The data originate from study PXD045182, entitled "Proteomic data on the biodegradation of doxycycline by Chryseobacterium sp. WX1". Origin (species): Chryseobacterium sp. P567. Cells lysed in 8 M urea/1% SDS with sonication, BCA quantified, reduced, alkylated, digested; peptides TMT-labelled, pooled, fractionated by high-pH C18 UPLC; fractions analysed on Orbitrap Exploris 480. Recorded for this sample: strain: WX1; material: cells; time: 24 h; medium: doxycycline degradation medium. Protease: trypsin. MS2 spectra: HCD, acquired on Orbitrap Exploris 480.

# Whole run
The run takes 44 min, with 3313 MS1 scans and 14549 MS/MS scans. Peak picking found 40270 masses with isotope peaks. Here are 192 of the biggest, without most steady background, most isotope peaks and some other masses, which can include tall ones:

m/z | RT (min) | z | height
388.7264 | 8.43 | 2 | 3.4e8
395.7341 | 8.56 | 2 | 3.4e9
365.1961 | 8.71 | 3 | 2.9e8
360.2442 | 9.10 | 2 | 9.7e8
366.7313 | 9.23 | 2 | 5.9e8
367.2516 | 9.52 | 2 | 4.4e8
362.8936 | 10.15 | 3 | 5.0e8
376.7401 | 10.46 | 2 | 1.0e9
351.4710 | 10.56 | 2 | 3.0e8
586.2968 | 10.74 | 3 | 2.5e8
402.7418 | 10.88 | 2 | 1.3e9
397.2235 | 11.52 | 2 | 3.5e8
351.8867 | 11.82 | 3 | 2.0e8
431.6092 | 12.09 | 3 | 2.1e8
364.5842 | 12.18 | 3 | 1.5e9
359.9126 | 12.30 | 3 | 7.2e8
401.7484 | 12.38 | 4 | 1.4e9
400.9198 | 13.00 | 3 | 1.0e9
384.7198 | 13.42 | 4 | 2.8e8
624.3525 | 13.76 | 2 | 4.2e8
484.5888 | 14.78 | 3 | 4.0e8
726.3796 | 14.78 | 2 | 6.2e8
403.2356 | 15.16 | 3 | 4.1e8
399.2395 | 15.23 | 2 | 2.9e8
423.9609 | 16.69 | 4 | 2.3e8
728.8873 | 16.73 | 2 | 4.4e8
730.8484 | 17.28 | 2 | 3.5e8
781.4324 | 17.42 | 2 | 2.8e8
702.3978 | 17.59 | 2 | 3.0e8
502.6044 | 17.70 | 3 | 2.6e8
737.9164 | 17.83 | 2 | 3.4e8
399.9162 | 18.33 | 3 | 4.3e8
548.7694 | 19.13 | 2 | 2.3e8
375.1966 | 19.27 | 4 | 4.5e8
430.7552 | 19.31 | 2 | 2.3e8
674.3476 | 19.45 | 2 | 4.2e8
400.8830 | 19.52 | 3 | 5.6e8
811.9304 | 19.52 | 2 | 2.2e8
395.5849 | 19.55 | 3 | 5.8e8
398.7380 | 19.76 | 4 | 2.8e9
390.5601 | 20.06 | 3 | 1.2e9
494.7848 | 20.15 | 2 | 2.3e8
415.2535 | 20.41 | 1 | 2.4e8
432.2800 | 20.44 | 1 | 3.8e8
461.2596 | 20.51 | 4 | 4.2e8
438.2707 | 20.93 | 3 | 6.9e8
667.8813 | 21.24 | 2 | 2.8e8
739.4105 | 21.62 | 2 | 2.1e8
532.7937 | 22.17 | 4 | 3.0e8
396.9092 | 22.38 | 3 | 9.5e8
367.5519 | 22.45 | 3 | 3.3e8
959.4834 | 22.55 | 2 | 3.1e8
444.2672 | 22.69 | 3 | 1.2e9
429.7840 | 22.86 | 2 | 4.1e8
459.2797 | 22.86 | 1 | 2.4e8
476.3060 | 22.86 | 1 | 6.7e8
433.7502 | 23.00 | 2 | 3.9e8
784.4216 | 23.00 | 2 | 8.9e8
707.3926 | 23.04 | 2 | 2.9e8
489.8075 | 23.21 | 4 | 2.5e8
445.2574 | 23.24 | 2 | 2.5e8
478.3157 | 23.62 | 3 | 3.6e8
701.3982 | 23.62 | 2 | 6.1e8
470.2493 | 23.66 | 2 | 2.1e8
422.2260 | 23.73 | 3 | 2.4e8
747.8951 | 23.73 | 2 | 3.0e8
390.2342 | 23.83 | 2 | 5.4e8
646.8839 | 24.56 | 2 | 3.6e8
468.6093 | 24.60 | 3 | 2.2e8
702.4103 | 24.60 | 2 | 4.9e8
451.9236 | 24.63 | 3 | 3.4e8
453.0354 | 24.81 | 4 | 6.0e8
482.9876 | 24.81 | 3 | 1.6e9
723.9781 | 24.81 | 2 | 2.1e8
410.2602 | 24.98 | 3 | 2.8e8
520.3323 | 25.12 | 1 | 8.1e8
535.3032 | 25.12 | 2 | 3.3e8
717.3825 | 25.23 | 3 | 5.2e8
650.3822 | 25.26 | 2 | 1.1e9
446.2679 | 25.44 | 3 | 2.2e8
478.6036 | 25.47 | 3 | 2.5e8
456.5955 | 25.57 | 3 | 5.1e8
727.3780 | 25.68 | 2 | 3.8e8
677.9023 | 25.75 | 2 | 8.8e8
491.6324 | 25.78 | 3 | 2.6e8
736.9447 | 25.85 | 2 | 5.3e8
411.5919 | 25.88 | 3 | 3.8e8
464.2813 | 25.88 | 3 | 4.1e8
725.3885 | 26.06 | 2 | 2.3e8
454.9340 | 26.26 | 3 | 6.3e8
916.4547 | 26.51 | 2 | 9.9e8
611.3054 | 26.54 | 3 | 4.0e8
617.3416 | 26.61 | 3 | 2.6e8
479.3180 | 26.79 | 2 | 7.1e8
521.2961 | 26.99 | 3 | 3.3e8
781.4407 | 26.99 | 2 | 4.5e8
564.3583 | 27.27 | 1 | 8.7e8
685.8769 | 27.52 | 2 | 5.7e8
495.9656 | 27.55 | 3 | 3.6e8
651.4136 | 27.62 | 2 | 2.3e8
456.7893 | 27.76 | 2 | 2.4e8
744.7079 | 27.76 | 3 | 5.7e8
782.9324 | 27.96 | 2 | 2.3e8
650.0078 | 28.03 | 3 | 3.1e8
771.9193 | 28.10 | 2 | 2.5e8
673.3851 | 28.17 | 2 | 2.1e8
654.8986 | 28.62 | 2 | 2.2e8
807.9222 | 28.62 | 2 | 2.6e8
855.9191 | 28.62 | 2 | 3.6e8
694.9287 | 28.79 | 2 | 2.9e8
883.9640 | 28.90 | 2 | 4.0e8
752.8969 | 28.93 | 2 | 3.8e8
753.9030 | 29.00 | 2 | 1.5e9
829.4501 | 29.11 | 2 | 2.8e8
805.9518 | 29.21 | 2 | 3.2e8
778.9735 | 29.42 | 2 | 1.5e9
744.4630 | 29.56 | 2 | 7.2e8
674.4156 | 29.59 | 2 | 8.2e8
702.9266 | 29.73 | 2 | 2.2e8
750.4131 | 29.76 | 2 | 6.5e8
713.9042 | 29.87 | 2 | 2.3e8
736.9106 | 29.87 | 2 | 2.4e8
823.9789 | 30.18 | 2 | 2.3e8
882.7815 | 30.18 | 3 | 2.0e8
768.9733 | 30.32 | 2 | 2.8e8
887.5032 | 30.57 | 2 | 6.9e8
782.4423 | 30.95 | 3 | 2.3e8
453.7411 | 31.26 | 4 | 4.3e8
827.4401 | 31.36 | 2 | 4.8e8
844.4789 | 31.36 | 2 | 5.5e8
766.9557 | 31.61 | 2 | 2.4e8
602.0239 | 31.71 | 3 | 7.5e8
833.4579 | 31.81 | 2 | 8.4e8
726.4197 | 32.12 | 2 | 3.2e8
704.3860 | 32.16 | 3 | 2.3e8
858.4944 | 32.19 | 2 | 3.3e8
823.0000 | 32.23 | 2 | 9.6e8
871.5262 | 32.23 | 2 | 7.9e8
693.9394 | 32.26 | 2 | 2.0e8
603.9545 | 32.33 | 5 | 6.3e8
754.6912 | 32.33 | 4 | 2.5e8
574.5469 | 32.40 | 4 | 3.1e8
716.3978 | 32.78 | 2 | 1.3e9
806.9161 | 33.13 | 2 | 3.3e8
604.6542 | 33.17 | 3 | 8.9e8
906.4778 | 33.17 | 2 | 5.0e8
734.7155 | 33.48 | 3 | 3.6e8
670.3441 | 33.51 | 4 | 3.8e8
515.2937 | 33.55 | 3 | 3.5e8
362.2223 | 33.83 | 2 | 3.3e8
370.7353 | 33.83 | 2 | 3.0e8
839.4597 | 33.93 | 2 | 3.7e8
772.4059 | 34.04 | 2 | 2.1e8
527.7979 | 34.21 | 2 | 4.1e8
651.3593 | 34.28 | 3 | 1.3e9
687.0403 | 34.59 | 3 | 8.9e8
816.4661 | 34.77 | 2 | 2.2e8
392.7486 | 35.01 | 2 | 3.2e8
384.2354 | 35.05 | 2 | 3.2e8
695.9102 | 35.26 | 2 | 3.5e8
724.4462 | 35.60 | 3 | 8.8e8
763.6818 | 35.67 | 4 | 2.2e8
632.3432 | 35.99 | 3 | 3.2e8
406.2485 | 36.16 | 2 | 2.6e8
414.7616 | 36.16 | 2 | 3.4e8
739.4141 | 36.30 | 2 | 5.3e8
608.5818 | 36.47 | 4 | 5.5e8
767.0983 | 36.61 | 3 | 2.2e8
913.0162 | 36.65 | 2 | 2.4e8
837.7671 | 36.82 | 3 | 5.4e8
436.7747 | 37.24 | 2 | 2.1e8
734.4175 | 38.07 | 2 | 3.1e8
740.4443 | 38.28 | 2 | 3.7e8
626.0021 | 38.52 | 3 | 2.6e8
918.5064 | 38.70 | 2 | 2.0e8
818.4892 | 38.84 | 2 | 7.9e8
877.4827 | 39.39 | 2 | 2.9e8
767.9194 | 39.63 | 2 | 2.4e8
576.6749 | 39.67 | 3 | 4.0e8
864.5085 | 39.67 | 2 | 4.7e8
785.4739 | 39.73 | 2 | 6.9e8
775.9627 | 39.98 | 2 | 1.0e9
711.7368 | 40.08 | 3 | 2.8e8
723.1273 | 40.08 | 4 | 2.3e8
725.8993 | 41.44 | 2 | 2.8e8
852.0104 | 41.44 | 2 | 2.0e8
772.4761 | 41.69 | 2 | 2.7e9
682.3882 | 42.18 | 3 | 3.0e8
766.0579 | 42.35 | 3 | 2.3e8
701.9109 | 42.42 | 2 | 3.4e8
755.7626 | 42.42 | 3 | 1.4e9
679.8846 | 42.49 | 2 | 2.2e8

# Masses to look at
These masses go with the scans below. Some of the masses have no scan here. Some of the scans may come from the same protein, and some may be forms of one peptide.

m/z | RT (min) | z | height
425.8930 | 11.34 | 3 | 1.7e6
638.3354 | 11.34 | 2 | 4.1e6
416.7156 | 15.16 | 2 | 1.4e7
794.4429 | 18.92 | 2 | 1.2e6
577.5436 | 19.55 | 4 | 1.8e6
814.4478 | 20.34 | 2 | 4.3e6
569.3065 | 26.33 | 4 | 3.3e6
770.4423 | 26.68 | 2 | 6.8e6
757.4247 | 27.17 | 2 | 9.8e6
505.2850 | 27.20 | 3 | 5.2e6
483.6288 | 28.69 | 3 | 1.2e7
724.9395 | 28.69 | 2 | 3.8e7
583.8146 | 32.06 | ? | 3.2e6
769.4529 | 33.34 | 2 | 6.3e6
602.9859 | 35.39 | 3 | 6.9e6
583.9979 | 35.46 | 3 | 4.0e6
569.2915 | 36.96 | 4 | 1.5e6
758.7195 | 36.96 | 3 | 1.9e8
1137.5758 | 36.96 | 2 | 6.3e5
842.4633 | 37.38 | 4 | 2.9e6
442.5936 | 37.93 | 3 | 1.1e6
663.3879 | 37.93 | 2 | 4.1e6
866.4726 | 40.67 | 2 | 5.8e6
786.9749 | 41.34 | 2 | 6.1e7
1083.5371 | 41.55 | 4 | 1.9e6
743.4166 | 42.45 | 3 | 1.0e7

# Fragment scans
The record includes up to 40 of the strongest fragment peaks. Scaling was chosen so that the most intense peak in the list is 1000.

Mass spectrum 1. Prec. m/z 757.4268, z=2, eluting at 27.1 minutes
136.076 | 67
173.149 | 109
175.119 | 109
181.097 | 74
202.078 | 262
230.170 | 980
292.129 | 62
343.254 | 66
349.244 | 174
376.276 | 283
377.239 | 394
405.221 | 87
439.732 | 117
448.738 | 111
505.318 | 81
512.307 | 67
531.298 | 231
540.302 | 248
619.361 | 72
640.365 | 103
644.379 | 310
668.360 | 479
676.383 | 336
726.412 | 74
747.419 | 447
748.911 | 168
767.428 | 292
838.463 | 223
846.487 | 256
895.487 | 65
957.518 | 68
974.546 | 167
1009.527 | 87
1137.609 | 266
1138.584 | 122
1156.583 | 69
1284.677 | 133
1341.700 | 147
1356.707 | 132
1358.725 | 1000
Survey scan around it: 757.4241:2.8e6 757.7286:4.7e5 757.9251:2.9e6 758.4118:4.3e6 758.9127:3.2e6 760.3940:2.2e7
Proposed sequence: (tmt)-FYQVAGNEK(tmt) (0.99)
Protein: Transporter (EU348_12580, A0A411DNV3, Chryseobacterium indologenes)
Ion assignments: 136.076 (Y immonium) | 230.170 (tag ion) | 292.129 (internal-YQ) | 349.244 (a1) | 376.276 (y1) | 377.239 (b1) | 505.318 (y2) | 512.307 (a2) | 540.302 (b2) | 619.361 (y3) | 640.365 (a3) | 668.360 (b3) | 676.383 (y4) | 747.419 (y5) | 748.911 (parent-NH3^2) | 767.428 (b4) | 838.463 (b5) | 846.487 (y6) | 895.487 (b6) | 957.518 (y7-NH3) | 974.546 (y7) | 1009.527 (b7) | 1137.609 (y8)

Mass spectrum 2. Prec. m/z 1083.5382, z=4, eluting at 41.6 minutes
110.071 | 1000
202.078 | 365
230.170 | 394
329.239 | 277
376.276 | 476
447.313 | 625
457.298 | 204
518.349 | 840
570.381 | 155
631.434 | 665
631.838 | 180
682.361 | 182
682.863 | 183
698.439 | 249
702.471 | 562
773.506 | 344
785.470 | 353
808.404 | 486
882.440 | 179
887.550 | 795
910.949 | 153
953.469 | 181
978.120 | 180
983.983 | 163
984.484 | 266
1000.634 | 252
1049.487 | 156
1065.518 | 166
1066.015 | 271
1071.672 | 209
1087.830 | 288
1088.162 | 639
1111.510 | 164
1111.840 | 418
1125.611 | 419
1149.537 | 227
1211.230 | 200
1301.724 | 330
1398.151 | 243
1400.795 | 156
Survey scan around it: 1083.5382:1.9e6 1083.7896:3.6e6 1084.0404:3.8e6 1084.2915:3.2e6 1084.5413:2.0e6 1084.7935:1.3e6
Proposed sequence: unknown

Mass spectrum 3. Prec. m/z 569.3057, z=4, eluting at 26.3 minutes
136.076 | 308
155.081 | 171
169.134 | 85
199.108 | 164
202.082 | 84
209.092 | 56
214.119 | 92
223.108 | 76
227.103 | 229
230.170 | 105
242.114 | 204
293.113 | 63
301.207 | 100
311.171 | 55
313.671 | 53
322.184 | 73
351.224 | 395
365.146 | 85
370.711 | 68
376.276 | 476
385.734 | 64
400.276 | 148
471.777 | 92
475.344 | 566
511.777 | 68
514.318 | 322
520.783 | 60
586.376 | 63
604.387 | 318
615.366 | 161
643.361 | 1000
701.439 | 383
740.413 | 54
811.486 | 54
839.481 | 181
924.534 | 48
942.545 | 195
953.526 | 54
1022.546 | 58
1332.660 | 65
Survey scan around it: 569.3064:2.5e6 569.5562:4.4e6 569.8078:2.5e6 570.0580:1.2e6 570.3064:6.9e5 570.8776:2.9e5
Proposed sequence: (tmt)-AVNEPVNSYEPGSPEVK(tmt) (0.99)
Protein: L-glutamate gamma-semialdehyde dehydrogenase (pruA, A0A1Z3W2Z1, Chryseobacterium indologenes)
Ion assignments: 136.076 (Y immonium) | 155.081 (internal-PG) | 199.108 (internal-EP-CO) | 202.082 (internal-NS) | 209.092 (internal-EP-H2O) | 214.119 (internal-VN) | 227.103 (internal-EP) | 230.170 (tag ion) | 242.114 (internal-PGS) | 293.113 (internal-YE) | 301.207 (b1) | 311.171 (internal-PVN) | 351.224 (y4^2) | 365.146 (internal-NSY) | 376.276 (y1) | 385.734 (y5-H2O^2) | 400.276 (b2) | 471.777 (y7^2) | 475.344 (y2) | 514.318 (b3) | 586.376 (y3-H2O) | 604.387 (y3) | 615.366 (a4) | 643.361 (b4) | 701.439 (y4) | 740.413 (b5) | 811.486 (a6) | 839.481 (b6) | 924.534 (y7-H2O) | 942.545 (y7) | 953.526 (b7) | 1022.546 (b8-H2O) | 1332.660 (b10)

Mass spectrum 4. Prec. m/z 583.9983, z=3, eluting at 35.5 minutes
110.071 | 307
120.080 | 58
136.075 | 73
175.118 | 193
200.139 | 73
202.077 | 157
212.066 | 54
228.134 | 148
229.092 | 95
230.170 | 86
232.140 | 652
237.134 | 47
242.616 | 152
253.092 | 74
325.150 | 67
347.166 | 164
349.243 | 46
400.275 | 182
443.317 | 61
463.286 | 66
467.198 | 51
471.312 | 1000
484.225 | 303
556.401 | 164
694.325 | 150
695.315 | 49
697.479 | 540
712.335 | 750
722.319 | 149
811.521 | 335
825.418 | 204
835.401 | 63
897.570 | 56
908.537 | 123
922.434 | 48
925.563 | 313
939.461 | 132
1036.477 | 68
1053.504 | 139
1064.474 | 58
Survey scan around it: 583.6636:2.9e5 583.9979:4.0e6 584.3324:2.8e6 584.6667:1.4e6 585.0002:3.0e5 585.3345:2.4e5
Proposed sequence: (tmt)-GLAILNNIEVHDGR (0.99)
Protein: Translocation/assembly module TamB (EU348_15215, A0A411DQ54, Chryseobacterium indologenes)
Ion assignments: 110.071 (H immonium) | 175.118 (y1) | 200.139 (internal-LN-CO) | 228.134 (internal-LN) | 229.092 (internal-NN) | 230.170 (tag ion) | 232.140 (y2) | 237.134 (internal-VH) | 242.616 (y4^2) | 253.092 (internal-HD) | 347.166 (y3) | 400.275 (b2) | 443.317 (a3) | 467.198 (y4-NH3) | 471.312 (b3) | 484.225 (y4) | 694.325 (y6-H2O) | 695.315 (y6-NH3) | 697.479 (b5) | 712.335 (y6) | 811.521 (b6) | 825.418 (y7) | 897.570 (a7) | 908.537 (b7-NH3) | 922.434 (y8-NH3) | 925.563 (b7) | 939.461 (y8) | 1036.477 (y9-NH3) | 1053.504 (y9)

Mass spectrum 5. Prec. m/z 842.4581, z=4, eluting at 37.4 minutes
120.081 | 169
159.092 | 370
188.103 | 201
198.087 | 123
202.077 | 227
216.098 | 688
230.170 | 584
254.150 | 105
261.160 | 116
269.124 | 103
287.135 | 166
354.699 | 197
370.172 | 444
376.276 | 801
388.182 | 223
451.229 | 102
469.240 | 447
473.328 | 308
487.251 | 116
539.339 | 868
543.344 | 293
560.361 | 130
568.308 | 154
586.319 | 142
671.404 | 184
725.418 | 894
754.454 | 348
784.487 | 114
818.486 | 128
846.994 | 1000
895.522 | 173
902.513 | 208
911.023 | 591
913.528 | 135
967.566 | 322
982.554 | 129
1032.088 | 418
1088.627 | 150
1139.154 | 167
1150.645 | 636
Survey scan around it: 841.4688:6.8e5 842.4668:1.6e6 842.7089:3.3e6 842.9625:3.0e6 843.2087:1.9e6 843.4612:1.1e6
Proposed sequence: NTATVVFNNETIELQGQK(tmt)PASGIWYK(tmt) (0.99)
Protein: C-type lysozyme inhibitor domain-containing protein (EG352_10270, A0AAD1DWC0, Chryseobacterium indologenes)
Ion assignments: 120.081 (F immonium) | 159.092 (W immonium) | 188.103 (a2) | 198.087 (b2-H2O) | 216.098 (b2) | 230.170 (tag ion) | 269.124 (b3-H2O) | 287.135 (b3) | 354.699 (y3-NH3^2) | 370.172 (b4-H2O) | 376.276 (y1) | 388.182 (b4) | 469.240 (b5-H2O) | 487.251 (b5) | 539.339 (y2) | 543.344 (internal-GQK(tmt)) | 568.308 (b6-H2O) | 586.319 (b6) | 671.404 (internal-QGQK(tmt)) | 725.418 (y3) | 754.454 (y9^2) | 818.486 (y10^2) | 846.994 (y11^2) | 895.522 (y5) | 902.513 (y12-NH3^2) | 911.023 (y12^2) | 967.566 (y13^2) | 982.554 (y6) | 1032.088 (y14^2) | 1088.627 (y15^2) | 1139.154 (y16^2) | 1150.645 (y8)

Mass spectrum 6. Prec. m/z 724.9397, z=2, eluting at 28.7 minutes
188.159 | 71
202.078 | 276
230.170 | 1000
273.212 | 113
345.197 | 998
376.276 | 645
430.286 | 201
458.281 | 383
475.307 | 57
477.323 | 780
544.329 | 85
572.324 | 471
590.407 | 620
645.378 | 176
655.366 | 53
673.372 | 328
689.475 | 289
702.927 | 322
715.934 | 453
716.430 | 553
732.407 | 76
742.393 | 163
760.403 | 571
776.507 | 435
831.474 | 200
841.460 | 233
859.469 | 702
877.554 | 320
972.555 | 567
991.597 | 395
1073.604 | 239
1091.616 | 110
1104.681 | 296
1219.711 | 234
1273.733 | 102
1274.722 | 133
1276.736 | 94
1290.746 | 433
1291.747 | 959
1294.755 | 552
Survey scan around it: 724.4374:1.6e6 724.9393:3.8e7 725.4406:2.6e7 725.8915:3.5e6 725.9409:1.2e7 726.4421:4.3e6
Proposed sequence: (tmt)-DLNTSVITK(tmt) (0.99)
Protein: Translocation/assembly module TamB (EU348_15215, A0A411DQ54, Chryseobacterium indologenes)
Ion assignments: 230.170 (tag ion) | 345.197 (b1) | 376.276 (y1) | 430.286 (a2) | 458.281 (b2) | 477.323 (y2) | 544.329 (a3) | 572.324 (b3) | 590.407 (y3) | 645.378 (a4) | 655.366 (b4-H2O) | 673.372 (b4) | 689.475 (y4) | 715.934 (parent-H2O^2) | 716.430 (parent-NH3^2) | 732.407 (a5) | 742.393 (b5-H2O) | 760.403 (b5) | 776.507 (y5) | 831.474 (a6) | 841.460 (b6-H2O) | 859.469 (b6) | 877.554 (y6) | 972.555 (b7) | 991.597 (y7) | 1073.604 (b8) | 1104.681 (y8)

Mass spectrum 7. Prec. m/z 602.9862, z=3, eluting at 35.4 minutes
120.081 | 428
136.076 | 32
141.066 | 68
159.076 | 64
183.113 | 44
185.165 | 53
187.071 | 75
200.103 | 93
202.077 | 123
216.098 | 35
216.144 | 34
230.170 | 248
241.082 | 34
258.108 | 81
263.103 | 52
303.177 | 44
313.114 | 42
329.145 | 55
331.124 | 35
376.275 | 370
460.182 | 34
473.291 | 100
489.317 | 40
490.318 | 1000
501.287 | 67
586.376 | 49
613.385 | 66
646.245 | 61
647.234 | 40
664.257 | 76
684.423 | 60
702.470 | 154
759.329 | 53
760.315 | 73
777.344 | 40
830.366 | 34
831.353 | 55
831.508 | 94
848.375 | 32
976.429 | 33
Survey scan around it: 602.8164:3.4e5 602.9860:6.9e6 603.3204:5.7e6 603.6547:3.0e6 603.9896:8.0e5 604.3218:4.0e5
Proposed sequence: ADFDNTLAQEVINK(tmt) (0.99)
Protein: NAD(P)/FAD-dependent oxidoreductase (EU348_12960, A0A411DNY6, Chryseobacterium indologenes)
Ion assignments: 120.081 (F immonium) | 159.076 (a2) | 187.071 (b2) | 200.103 (internal-AQ) | 216.098 (internal-NT) | 230.170 (tag ion) | 258.108 (internal-QE) | 263.103 (internal-DF) | 313.114 (internal-DNT-H2O) | 329.145 (internal-AQE) | 331.124 (internal-DNT) | 376.275 (y1) | 473.291 (y2-NH3) | 490.318 (y2) | 586.376 (y3-NH3) | 646.245 (b6-H2O) | 647.234 (b6-NH3) | 664.257 (b6) | 702.470 (y4) | 759.329 (b7-H2O) | 760.315 (b7-NH3) | 777.344 (b7) | 830.366 (b8-H2O) | 831.353 (b8-NH3) | 831.508 (y5) | 848.375 (b8) | 976.429 (b9)

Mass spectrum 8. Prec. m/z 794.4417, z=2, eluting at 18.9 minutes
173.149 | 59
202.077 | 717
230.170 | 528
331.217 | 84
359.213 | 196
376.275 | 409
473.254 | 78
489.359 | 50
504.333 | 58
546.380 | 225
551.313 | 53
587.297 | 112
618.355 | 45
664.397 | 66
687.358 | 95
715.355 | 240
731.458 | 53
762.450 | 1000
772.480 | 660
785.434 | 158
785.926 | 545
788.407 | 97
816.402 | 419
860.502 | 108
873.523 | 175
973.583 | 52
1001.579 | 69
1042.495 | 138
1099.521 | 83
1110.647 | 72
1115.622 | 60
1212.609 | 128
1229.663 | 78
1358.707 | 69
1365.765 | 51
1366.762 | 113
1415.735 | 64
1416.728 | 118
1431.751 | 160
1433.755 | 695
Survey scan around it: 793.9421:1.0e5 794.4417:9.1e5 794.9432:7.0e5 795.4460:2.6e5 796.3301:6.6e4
Proposed sequence: (tmt)-ENNQTPEGIK(tmt) (0.99)
Protein: Serine--tRNA ligase (EU348_13285, A0A411DP65, Chryseobacterium indologenes)
Ion assignments: 230.170 (tag ion) | 331.217 (a1) | 359.213 (b1) | 376.275 (y1) | 473.254 (b2) | 489.359 (y2) | 546.380 (y3) | 587.297 (b3) | 687.358 (a4) | 715.355 (b4) | 772.480 (y5) | 785.434 (parent-H2O^2) | 785.926 (parent-NH3^2) | 788.407 (a5) | 816.402 (b5) | 873.523 (y6) | 1001.579 (y7) | 1042.495 (b7) | 1099.521 (b8) | 1115.622 (y8) | 1212.609 (b9) | 1229.663 (y9)

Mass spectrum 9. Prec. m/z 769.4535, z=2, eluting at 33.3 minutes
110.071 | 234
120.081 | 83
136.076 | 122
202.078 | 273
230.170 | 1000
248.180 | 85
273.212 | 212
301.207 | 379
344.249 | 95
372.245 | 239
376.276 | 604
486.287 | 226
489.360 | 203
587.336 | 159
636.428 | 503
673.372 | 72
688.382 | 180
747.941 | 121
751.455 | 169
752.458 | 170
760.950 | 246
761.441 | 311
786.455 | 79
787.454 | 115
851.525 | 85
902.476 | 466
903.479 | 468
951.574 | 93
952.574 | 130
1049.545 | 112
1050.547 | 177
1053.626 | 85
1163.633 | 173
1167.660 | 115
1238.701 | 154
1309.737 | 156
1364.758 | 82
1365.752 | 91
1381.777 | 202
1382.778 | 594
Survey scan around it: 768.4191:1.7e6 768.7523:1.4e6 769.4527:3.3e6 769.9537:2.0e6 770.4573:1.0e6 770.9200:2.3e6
Proposed sequence: (tmt)-AANTTVDFLK(tmt) (0.99)
Protein: Wzz/FepE/Etk N-terminal domain-containing protein (QX233_00615, A0AAJ1VIC0, Chryseobacterium gambrini)
Ion assignments: 120.081 (F immonium) | 230.170 (tag ion) | 273.212 (a1) | 301.207 (b1) | 344.249 (a2) | 372.245 (b2) | 376.276 (y1) | 486.287 (b3) | 489.360 (y2) | 587.336 (b4) | 636.428 (y3) | 688.382 (b5) | 751.455 (y4) | 787.454 (b6) | 902.476 (b7) | 903.479 (b7 13C) | 951.574 (y6) | 1049.545 (b8)

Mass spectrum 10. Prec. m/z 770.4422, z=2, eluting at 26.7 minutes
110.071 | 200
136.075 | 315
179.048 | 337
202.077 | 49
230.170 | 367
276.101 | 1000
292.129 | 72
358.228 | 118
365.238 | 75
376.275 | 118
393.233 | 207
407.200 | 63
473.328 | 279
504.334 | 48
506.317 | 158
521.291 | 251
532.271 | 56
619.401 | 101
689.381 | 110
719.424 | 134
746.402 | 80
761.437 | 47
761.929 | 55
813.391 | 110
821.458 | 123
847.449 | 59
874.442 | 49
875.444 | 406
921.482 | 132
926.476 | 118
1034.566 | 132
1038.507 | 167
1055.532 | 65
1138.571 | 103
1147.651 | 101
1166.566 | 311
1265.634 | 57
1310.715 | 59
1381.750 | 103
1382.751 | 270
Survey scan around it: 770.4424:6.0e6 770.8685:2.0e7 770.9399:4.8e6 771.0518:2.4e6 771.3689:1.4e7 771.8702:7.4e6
Proposed sequence: (tmt)-YILSDNTQK(tmt) (0.99)
Protein: T9SS C-terminal target domain-containing protein (EG352_10200, A0A1Z3W3Z9, Chryseobacterium indologenes)
Ion assignments: 136.075 (Y immonium) | 230.170 (tag ion) | 365.238 (a1) | 376.275 (y1) | 393.233 (b1) | 504.334 (y2) | 506.317 (b2) | 619.401 (b3) | 719.424 (y4) | 761.437 (parent-H2O^2) | 761.929 (parent-NH3^2) | 821.458 (b5) | 921.482 (y6) | 1034.566 (y7) | 1147.651 (y8)

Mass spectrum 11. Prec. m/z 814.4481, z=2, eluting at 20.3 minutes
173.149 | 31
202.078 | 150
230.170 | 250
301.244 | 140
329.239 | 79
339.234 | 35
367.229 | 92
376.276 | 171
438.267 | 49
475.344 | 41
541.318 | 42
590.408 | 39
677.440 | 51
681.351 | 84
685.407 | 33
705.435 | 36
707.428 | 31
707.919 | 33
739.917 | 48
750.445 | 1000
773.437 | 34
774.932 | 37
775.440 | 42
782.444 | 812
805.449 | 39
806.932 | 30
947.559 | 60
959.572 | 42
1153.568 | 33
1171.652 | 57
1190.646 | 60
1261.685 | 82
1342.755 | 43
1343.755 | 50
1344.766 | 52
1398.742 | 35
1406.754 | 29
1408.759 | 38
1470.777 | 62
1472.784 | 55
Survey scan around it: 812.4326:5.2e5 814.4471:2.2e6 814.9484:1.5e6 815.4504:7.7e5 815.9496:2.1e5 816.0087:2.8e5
Proposed sequence: (tmt)-VM(ox)EAQM(ox)STIK(tmt) (0.65) / (tmt)-HAGADLETEVK(tmt) (0.15)
Different peptides fit this precursor.
Protein: L-glutamate gamma-semialdehyde dehydrogenase (pruA, A0A1Z3W2Z1, Chryseobacterium indologenes), if the peptide is right
Ion assignments for the first candidate: 230.170 (tag ion) | 301.244 (a1) | 329.239 (b1) | 376.276 (y1) | 541.318 (b3-CH4SO) | 590.408 (y3) | 677.440 (y4) | 782.444 (parent-CH4SO^2) | 805.449 (parent-H2O^2) | 959.572 (y7-CH4SO)

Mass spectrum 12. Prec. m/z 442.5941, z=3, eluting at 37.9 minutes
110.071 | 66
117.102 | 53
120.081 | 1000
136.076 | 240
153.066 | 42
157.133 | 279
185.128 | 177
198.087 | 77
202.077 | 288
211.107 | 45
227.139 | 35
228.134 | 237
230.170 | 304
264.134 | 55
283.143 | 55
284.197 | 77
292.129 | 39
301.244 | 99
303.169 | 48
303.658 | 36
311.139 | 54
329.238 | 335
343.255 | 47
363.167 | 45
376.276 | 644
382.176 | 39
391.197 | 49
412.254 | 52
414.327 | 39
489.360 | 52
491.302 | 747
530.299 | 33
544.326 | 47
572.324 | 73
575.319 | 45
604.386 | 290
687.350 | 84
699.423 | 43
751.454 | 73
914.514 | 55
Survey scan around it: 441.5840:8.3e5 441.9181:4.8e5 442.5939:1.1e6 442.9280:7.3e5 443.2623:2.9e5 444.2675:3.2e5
Proposed sequence: ALVQYFLDK(tmt) (0.99)
Protein: Serine--tRNA ligase (EU348_13285, A0A411DP65, Chryseobacterium indologenes)
Ion assignments: 120.081 (F immonium) | 136.076 (Y immonium) | 157.133 (a2) | 185.128 (b2) | 228.134 (internal-VQ) | 230.170 (tag ion) | 264.134 (internal-QY-CO) | 283.143 (internal-YF-CO) | 284.197 (b3) | 292.129 (internal-QY) | 311.139 (internal-YF) | 376.276 (y1) | 391.197 (internal-VQY) | 412.254 (b4) | 491.302 (y2) | 575.319 (b5) | 604.386 (y3) | 751.454 (y4) | 914.514 (y5)

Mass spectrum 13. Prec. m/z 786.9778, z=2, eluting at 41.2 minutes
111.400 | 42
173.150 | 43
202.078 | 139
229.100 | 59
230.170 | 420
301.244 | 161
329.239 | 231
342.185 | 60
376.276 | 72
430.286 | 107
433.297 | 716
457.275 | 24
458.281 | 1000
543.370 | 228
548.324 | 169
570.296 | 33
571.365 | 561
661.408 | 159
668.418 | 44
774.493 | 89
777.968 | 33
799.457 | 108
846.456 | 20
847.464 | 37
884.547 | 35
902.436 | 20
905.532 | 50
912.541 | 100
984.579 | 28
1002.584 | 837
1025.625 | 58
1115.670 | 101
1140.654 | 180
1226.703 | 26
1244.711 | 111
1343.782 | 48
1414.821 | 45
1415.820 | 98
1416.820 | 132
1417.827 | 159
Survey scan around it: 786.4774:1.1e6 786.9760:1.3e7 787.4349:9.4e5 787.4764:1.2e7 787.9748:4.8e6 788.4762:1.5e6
Proposed sequence: (tmt)-VEIPMIIN(deam)GK(tmt) (0.99)
Protein: L-glutamate gamma-semialdehyde dehydrogenase (pruA, A0A1Z3W2Z1, Chryseobacterium indologenes)
Ion assignments: 229.100 (internal-PM) | 230.170 (tag ion) | 301.244 (a1) | 329.239 (b1) | 342.185 (internal-IPM) | 376.276 (y1) | 430.286 (a2) | 433.297 (y2) | 458.281 (b2) | 543.370 (a3) | 548.324 (y3) | 570.296 (internal-PMIIN(deam)) | 571.365 (b3) | 661.408 (y4) | 668.418 (b4) | 774.493 (y5) | 777.968 (parent-H2O^2) | 799.457 (b5) | 884.547 (a6) | 905.532 (y6) | 912.541 (b6) | 1002.584 (y7) | 1025.625 (b7) | 1115.670 (y8) | 1140.654 (b8) | 1226.703 (y9-H2O) | 1244.711 (y9)

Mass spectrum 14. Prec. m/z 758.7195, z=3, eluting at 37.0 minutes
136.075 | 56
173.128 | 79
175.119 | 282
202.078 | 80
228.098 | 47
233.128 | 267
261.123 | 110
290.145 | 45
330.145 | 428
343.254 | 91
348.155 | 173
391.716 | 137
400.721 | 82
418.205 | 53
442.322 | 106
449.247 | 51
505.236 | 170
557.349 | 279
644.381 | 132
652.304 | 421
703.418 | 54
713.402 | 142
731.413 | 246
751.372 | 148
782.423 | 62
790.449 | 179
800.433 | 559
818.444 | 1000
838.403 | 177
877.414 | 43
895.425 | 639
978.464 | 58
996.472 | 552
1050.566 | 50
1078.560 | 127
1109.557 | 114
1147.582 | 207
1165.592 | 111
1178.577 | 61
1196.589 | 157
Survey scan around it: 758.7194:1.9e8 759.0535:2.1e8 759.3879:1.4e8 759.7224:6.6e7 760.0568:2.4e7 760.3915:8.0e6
Proposed sequence: (tmt)-LVDSSSPYSLTGSVFSQDR (0.99)
Protein: L-glutamate gamma-semialdehyde dehydrogenase (pruA, A0A1Z3W2Z1, Chryseobacterium indologenes)
Ion assignments: 136.075 (Y immonium) | 175.119 (y1) | 233.128 (internal-PY-CO) | 261.123 (internal-PY) | 290.145 (y2) | 330.145 (internal-SPY-H2O) | 343.254 (b1) | 348.155 (internal-SPY) | 418.205 (y3) | 442.322 (b2) | 505.236 (y4) | 557.349 (b3) | 644.381 (b4) | 652.304 (y5) | 703.418 (a5) | 713.402 (b5-H2O) | 731.413 (b5) | 751.372 (y6) | 790.449 (a6) | 800.433 (b6-H2O) | 818.444 (b6) | 838.403 (y7) | 877.414 (y8-H2O) | 895.425 (y8) | 978.464 (y9-H2O) | 996.472 (y9) | 1050.566 (a8) | 1078.560 (b8) | 1109.557 (y10) | 1147.582 (b9-H2O) | 1165.592 (b9) | 1178.577 (y11-H2O) | 1196.589 (y11)

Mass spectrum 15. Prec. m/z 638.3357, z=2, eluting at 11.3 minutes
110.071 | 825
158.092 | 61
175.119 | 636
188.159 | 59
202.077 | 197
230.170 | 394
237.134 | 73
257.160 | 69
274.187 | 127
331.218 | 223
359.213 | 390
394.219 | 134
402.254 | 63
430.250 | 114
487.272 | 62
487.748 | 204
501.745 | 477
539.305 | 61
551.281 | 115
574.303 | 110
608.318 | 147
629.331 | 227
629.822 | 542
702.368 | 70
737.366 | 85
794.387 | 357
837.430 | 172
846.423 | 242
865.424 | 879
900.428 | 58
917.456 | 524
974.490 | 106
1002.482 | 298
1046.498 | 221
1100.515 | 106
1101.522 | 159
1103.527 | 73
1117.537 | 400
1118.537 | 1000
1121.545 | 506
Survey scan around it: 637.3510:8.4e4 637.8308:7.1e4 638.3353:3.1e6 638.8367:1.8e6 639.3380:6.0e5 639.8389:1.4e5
Proposed sequence: (tmt)-EAGSYGAHVR (0.99)
Protein: Serine--tRNA ligase (EU348_13285, A0A411DP65, Chryseobacterium indologenes)
Ion assignments: 110.071 (H immonium) | 158.092 (y1-NH3) | 175.119 (y1) | 230.170 (tag ion) | 237.134 (internal-HV) | 257.160 (y2-NH3) | 274.187 (y2) | 331.218 (a1) | 359.213 (b1) | 394.219 (y3-NH3) | 402.254 (a2) | 430.250 (b2) | 487.272 (b3) | 501.745 (b8^2) | 539.305 (y5) | 551.281 (b9^2) | 574.303 (b4) | 629.331 (parent-H2O^2) | 629.822 (parent-NH3^2) | 702.368 (y6) | 737.366 (b5) | 794.387 (b6) | 837.430 (a7) | 846.423 (y8) | 865.424 (b7) | 900.428 (y9-NH3) | 917.456 (y9) | 974.490 (a8) | 1002.482 (b8)

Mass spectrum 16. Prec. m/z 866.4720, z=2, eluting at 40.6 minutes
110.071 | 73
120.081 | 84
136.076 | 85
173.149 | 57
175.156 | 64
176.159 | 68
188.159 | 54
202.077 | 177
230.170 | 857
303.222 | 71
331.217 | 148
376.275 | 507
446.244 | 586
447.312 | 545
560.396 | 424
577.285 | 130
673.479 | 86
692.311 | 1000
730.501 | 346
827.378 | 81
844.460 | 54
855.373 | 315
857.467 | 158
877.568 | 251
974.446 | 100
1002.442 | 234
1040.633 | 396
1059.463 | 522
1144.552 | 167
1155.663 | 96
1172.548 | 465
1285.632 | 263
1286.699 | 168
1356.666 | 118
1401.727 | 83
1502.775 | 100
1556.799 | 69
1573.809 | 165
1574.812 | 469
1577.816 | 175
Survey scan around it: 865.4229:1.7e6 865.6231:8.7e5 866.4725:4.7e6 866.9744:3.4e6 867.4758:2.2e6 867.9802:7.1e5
Proposed sequence: (tmt)-TDMDYFGIIAK(tmt) (0.99)
Protein: Aminopeptidase (EU348_06565, A0A411DTV5, Chryseobacterium indologenes)
Ion assignments: 120.081 (F immonium) | 136.076 (Y immonium) | 230.170 (tag ion) | 303.222 (a1) | 331.217 (b1) | 376.275 (y1) | 446.244 (b2) | 447.312 (y2) | 560.396 (y3) | 577.285 (b3) | 673.479 (y4) | 692.311 (b4) | 730.501 (y5) | 827.378 (a5) | 855.373 (b5) | 857.467 (parent-H2O^2) | 877.568 (y6) | 974.446 (a6) | 1002.442 (b6) | 1040.633 (y7) | 1059.463 (b7) | 1144.552 (a8) | 1155.663 (y8) | 1172.548 (b8) | 1285.632 (b9) | 1286.699 (y9) | 1356.666 (b10) | 1401.727 (y10)

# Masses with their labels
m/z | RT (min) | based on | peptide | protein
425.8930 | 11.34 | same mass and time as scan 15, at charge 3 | (tmt)-EAGSYGAHVR | Serine--tRNA ligase (A0A411DP65)
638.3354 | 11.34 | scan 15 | (tmt)-EAGSYGAHVR | Serine--tRNA ligase (A0A411DP65)
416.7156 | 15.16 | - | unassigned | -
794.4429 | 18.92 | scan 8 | (tmt)-ENNQTPEGIK(tmt) | Serine--tRNA ligase (A0A411DP65)
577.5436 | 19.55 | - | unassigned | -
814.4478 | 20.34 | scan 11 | (tmt)-VM(ox)EAQM(ox)STIK(tmt) (uncertain) | pruA, if the peptide is right
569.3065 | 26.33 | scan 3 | (tmt)-AVNEPVNSYEPGSPEVK(tmt) | pruA
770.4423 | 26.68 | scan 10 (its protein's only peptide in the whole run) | (tmt)-YILSDNTQK(tmt) | T9SS C-terminal target domain-containing protein (A0A1Z3W3Z9) (rests on one peptide)
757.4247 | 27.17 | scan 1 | (tmt)-FYQVAGNEK(tmt) | Transporter (A0A411DNV3)
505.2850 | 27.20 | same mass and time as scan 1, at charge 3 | (tmt)-FYQVAGNEK(tmt) | Transporter (A0A411DNV3)
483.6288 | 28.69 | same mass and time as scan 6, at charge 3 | (tmt)-DLNTSVITK(tmt) | Translocation/assembly module TamB (A0A411DQ54)
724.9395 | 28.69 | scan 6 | (tmt)-DLNTSVITK(tmt) | Translocation/assembly module TamB (A0A411DQ54)
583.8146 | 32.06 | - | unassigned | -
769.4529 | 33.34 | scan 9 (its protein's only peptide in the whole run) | (tmt)-AANTTVDFLK(tmt) | Wzz/FepE/Etk N-terminal domain-containing protein (A0AAJ1VIC0) (rests on one peptide)
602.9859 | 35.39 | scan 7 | ADFDNTLAQEVINK(tmt) | NAD(P)/FAD-dependent oxidoreductase (A0A411DNY6)
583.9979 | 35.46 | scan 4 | (tmt)-GLAILNNIEVHDGR | Translocation/assembly module TamB (A0A411DQ54)
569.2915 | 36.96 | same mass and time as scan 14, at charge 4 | (tmt)-LVDSSSPYSLTGSVFSQDR | pruA
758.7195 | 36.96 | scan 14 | (tmt)-LVDSSSPYSLTGSVFSQDR | pruA
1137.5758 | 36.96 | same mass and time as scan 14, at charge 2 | (tmt)-LVDSSSPYSLTGSVFSQDR | pruA
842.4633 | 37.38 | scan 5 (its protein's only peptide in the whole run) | NTATVVFNNETIELQGQK(tmt)PASGIWYK(tmt) | C-type lysozyme inhibitor domain-containing protein (A0AAD1DWC0) (rests on one peptide)
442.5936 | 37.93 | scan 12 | ALVQYFLDK(tmt) | Serine--tRNA ligase (A0A411DP65)
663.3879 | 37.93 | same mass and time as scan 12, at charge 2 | ALVQYFLDK(tmt) | Serine--tRNA ligase (A0A411DP65)
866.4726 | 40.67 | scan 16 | (tmt)-TDMDYFGIIAK(tmt) | Aminopeptidase (A0A411DTV5)
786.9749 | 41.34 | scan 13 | (tmt)-VEIPMIIN(deam)GK(tmt) | pruA
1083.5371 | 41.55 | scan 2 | unassigned | -
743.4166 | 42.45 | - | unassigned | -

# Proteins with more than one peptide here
- Scans 3, 13 and 14: 3 peptides of L-glutamate gamma-semialdehyde dehydrogenase (pruA, A0A1Z3W2Z1, Chryseobacterium indologenes). These scans cover residues 11-27, 41-50 and 447-465 of its 541 residues. Scan 11 may belong here too.
- Scans 4 and 6: 2 peptides of Translocation/assembly module TamB (EU348_15215, A0A411DQ54, Chryseobacterium indologenes). These scans cover residues 498-506 and 1126-1139 of its 1596 residues.
- Scans 8, 12 and 15: 3 peptides of Serine--tRNA ligase (EU348_13285, A0A411DP65, Chryseobacterium indologenes). These scans cover residues 179-187, 266-275 and 398-407 of its 422 residues.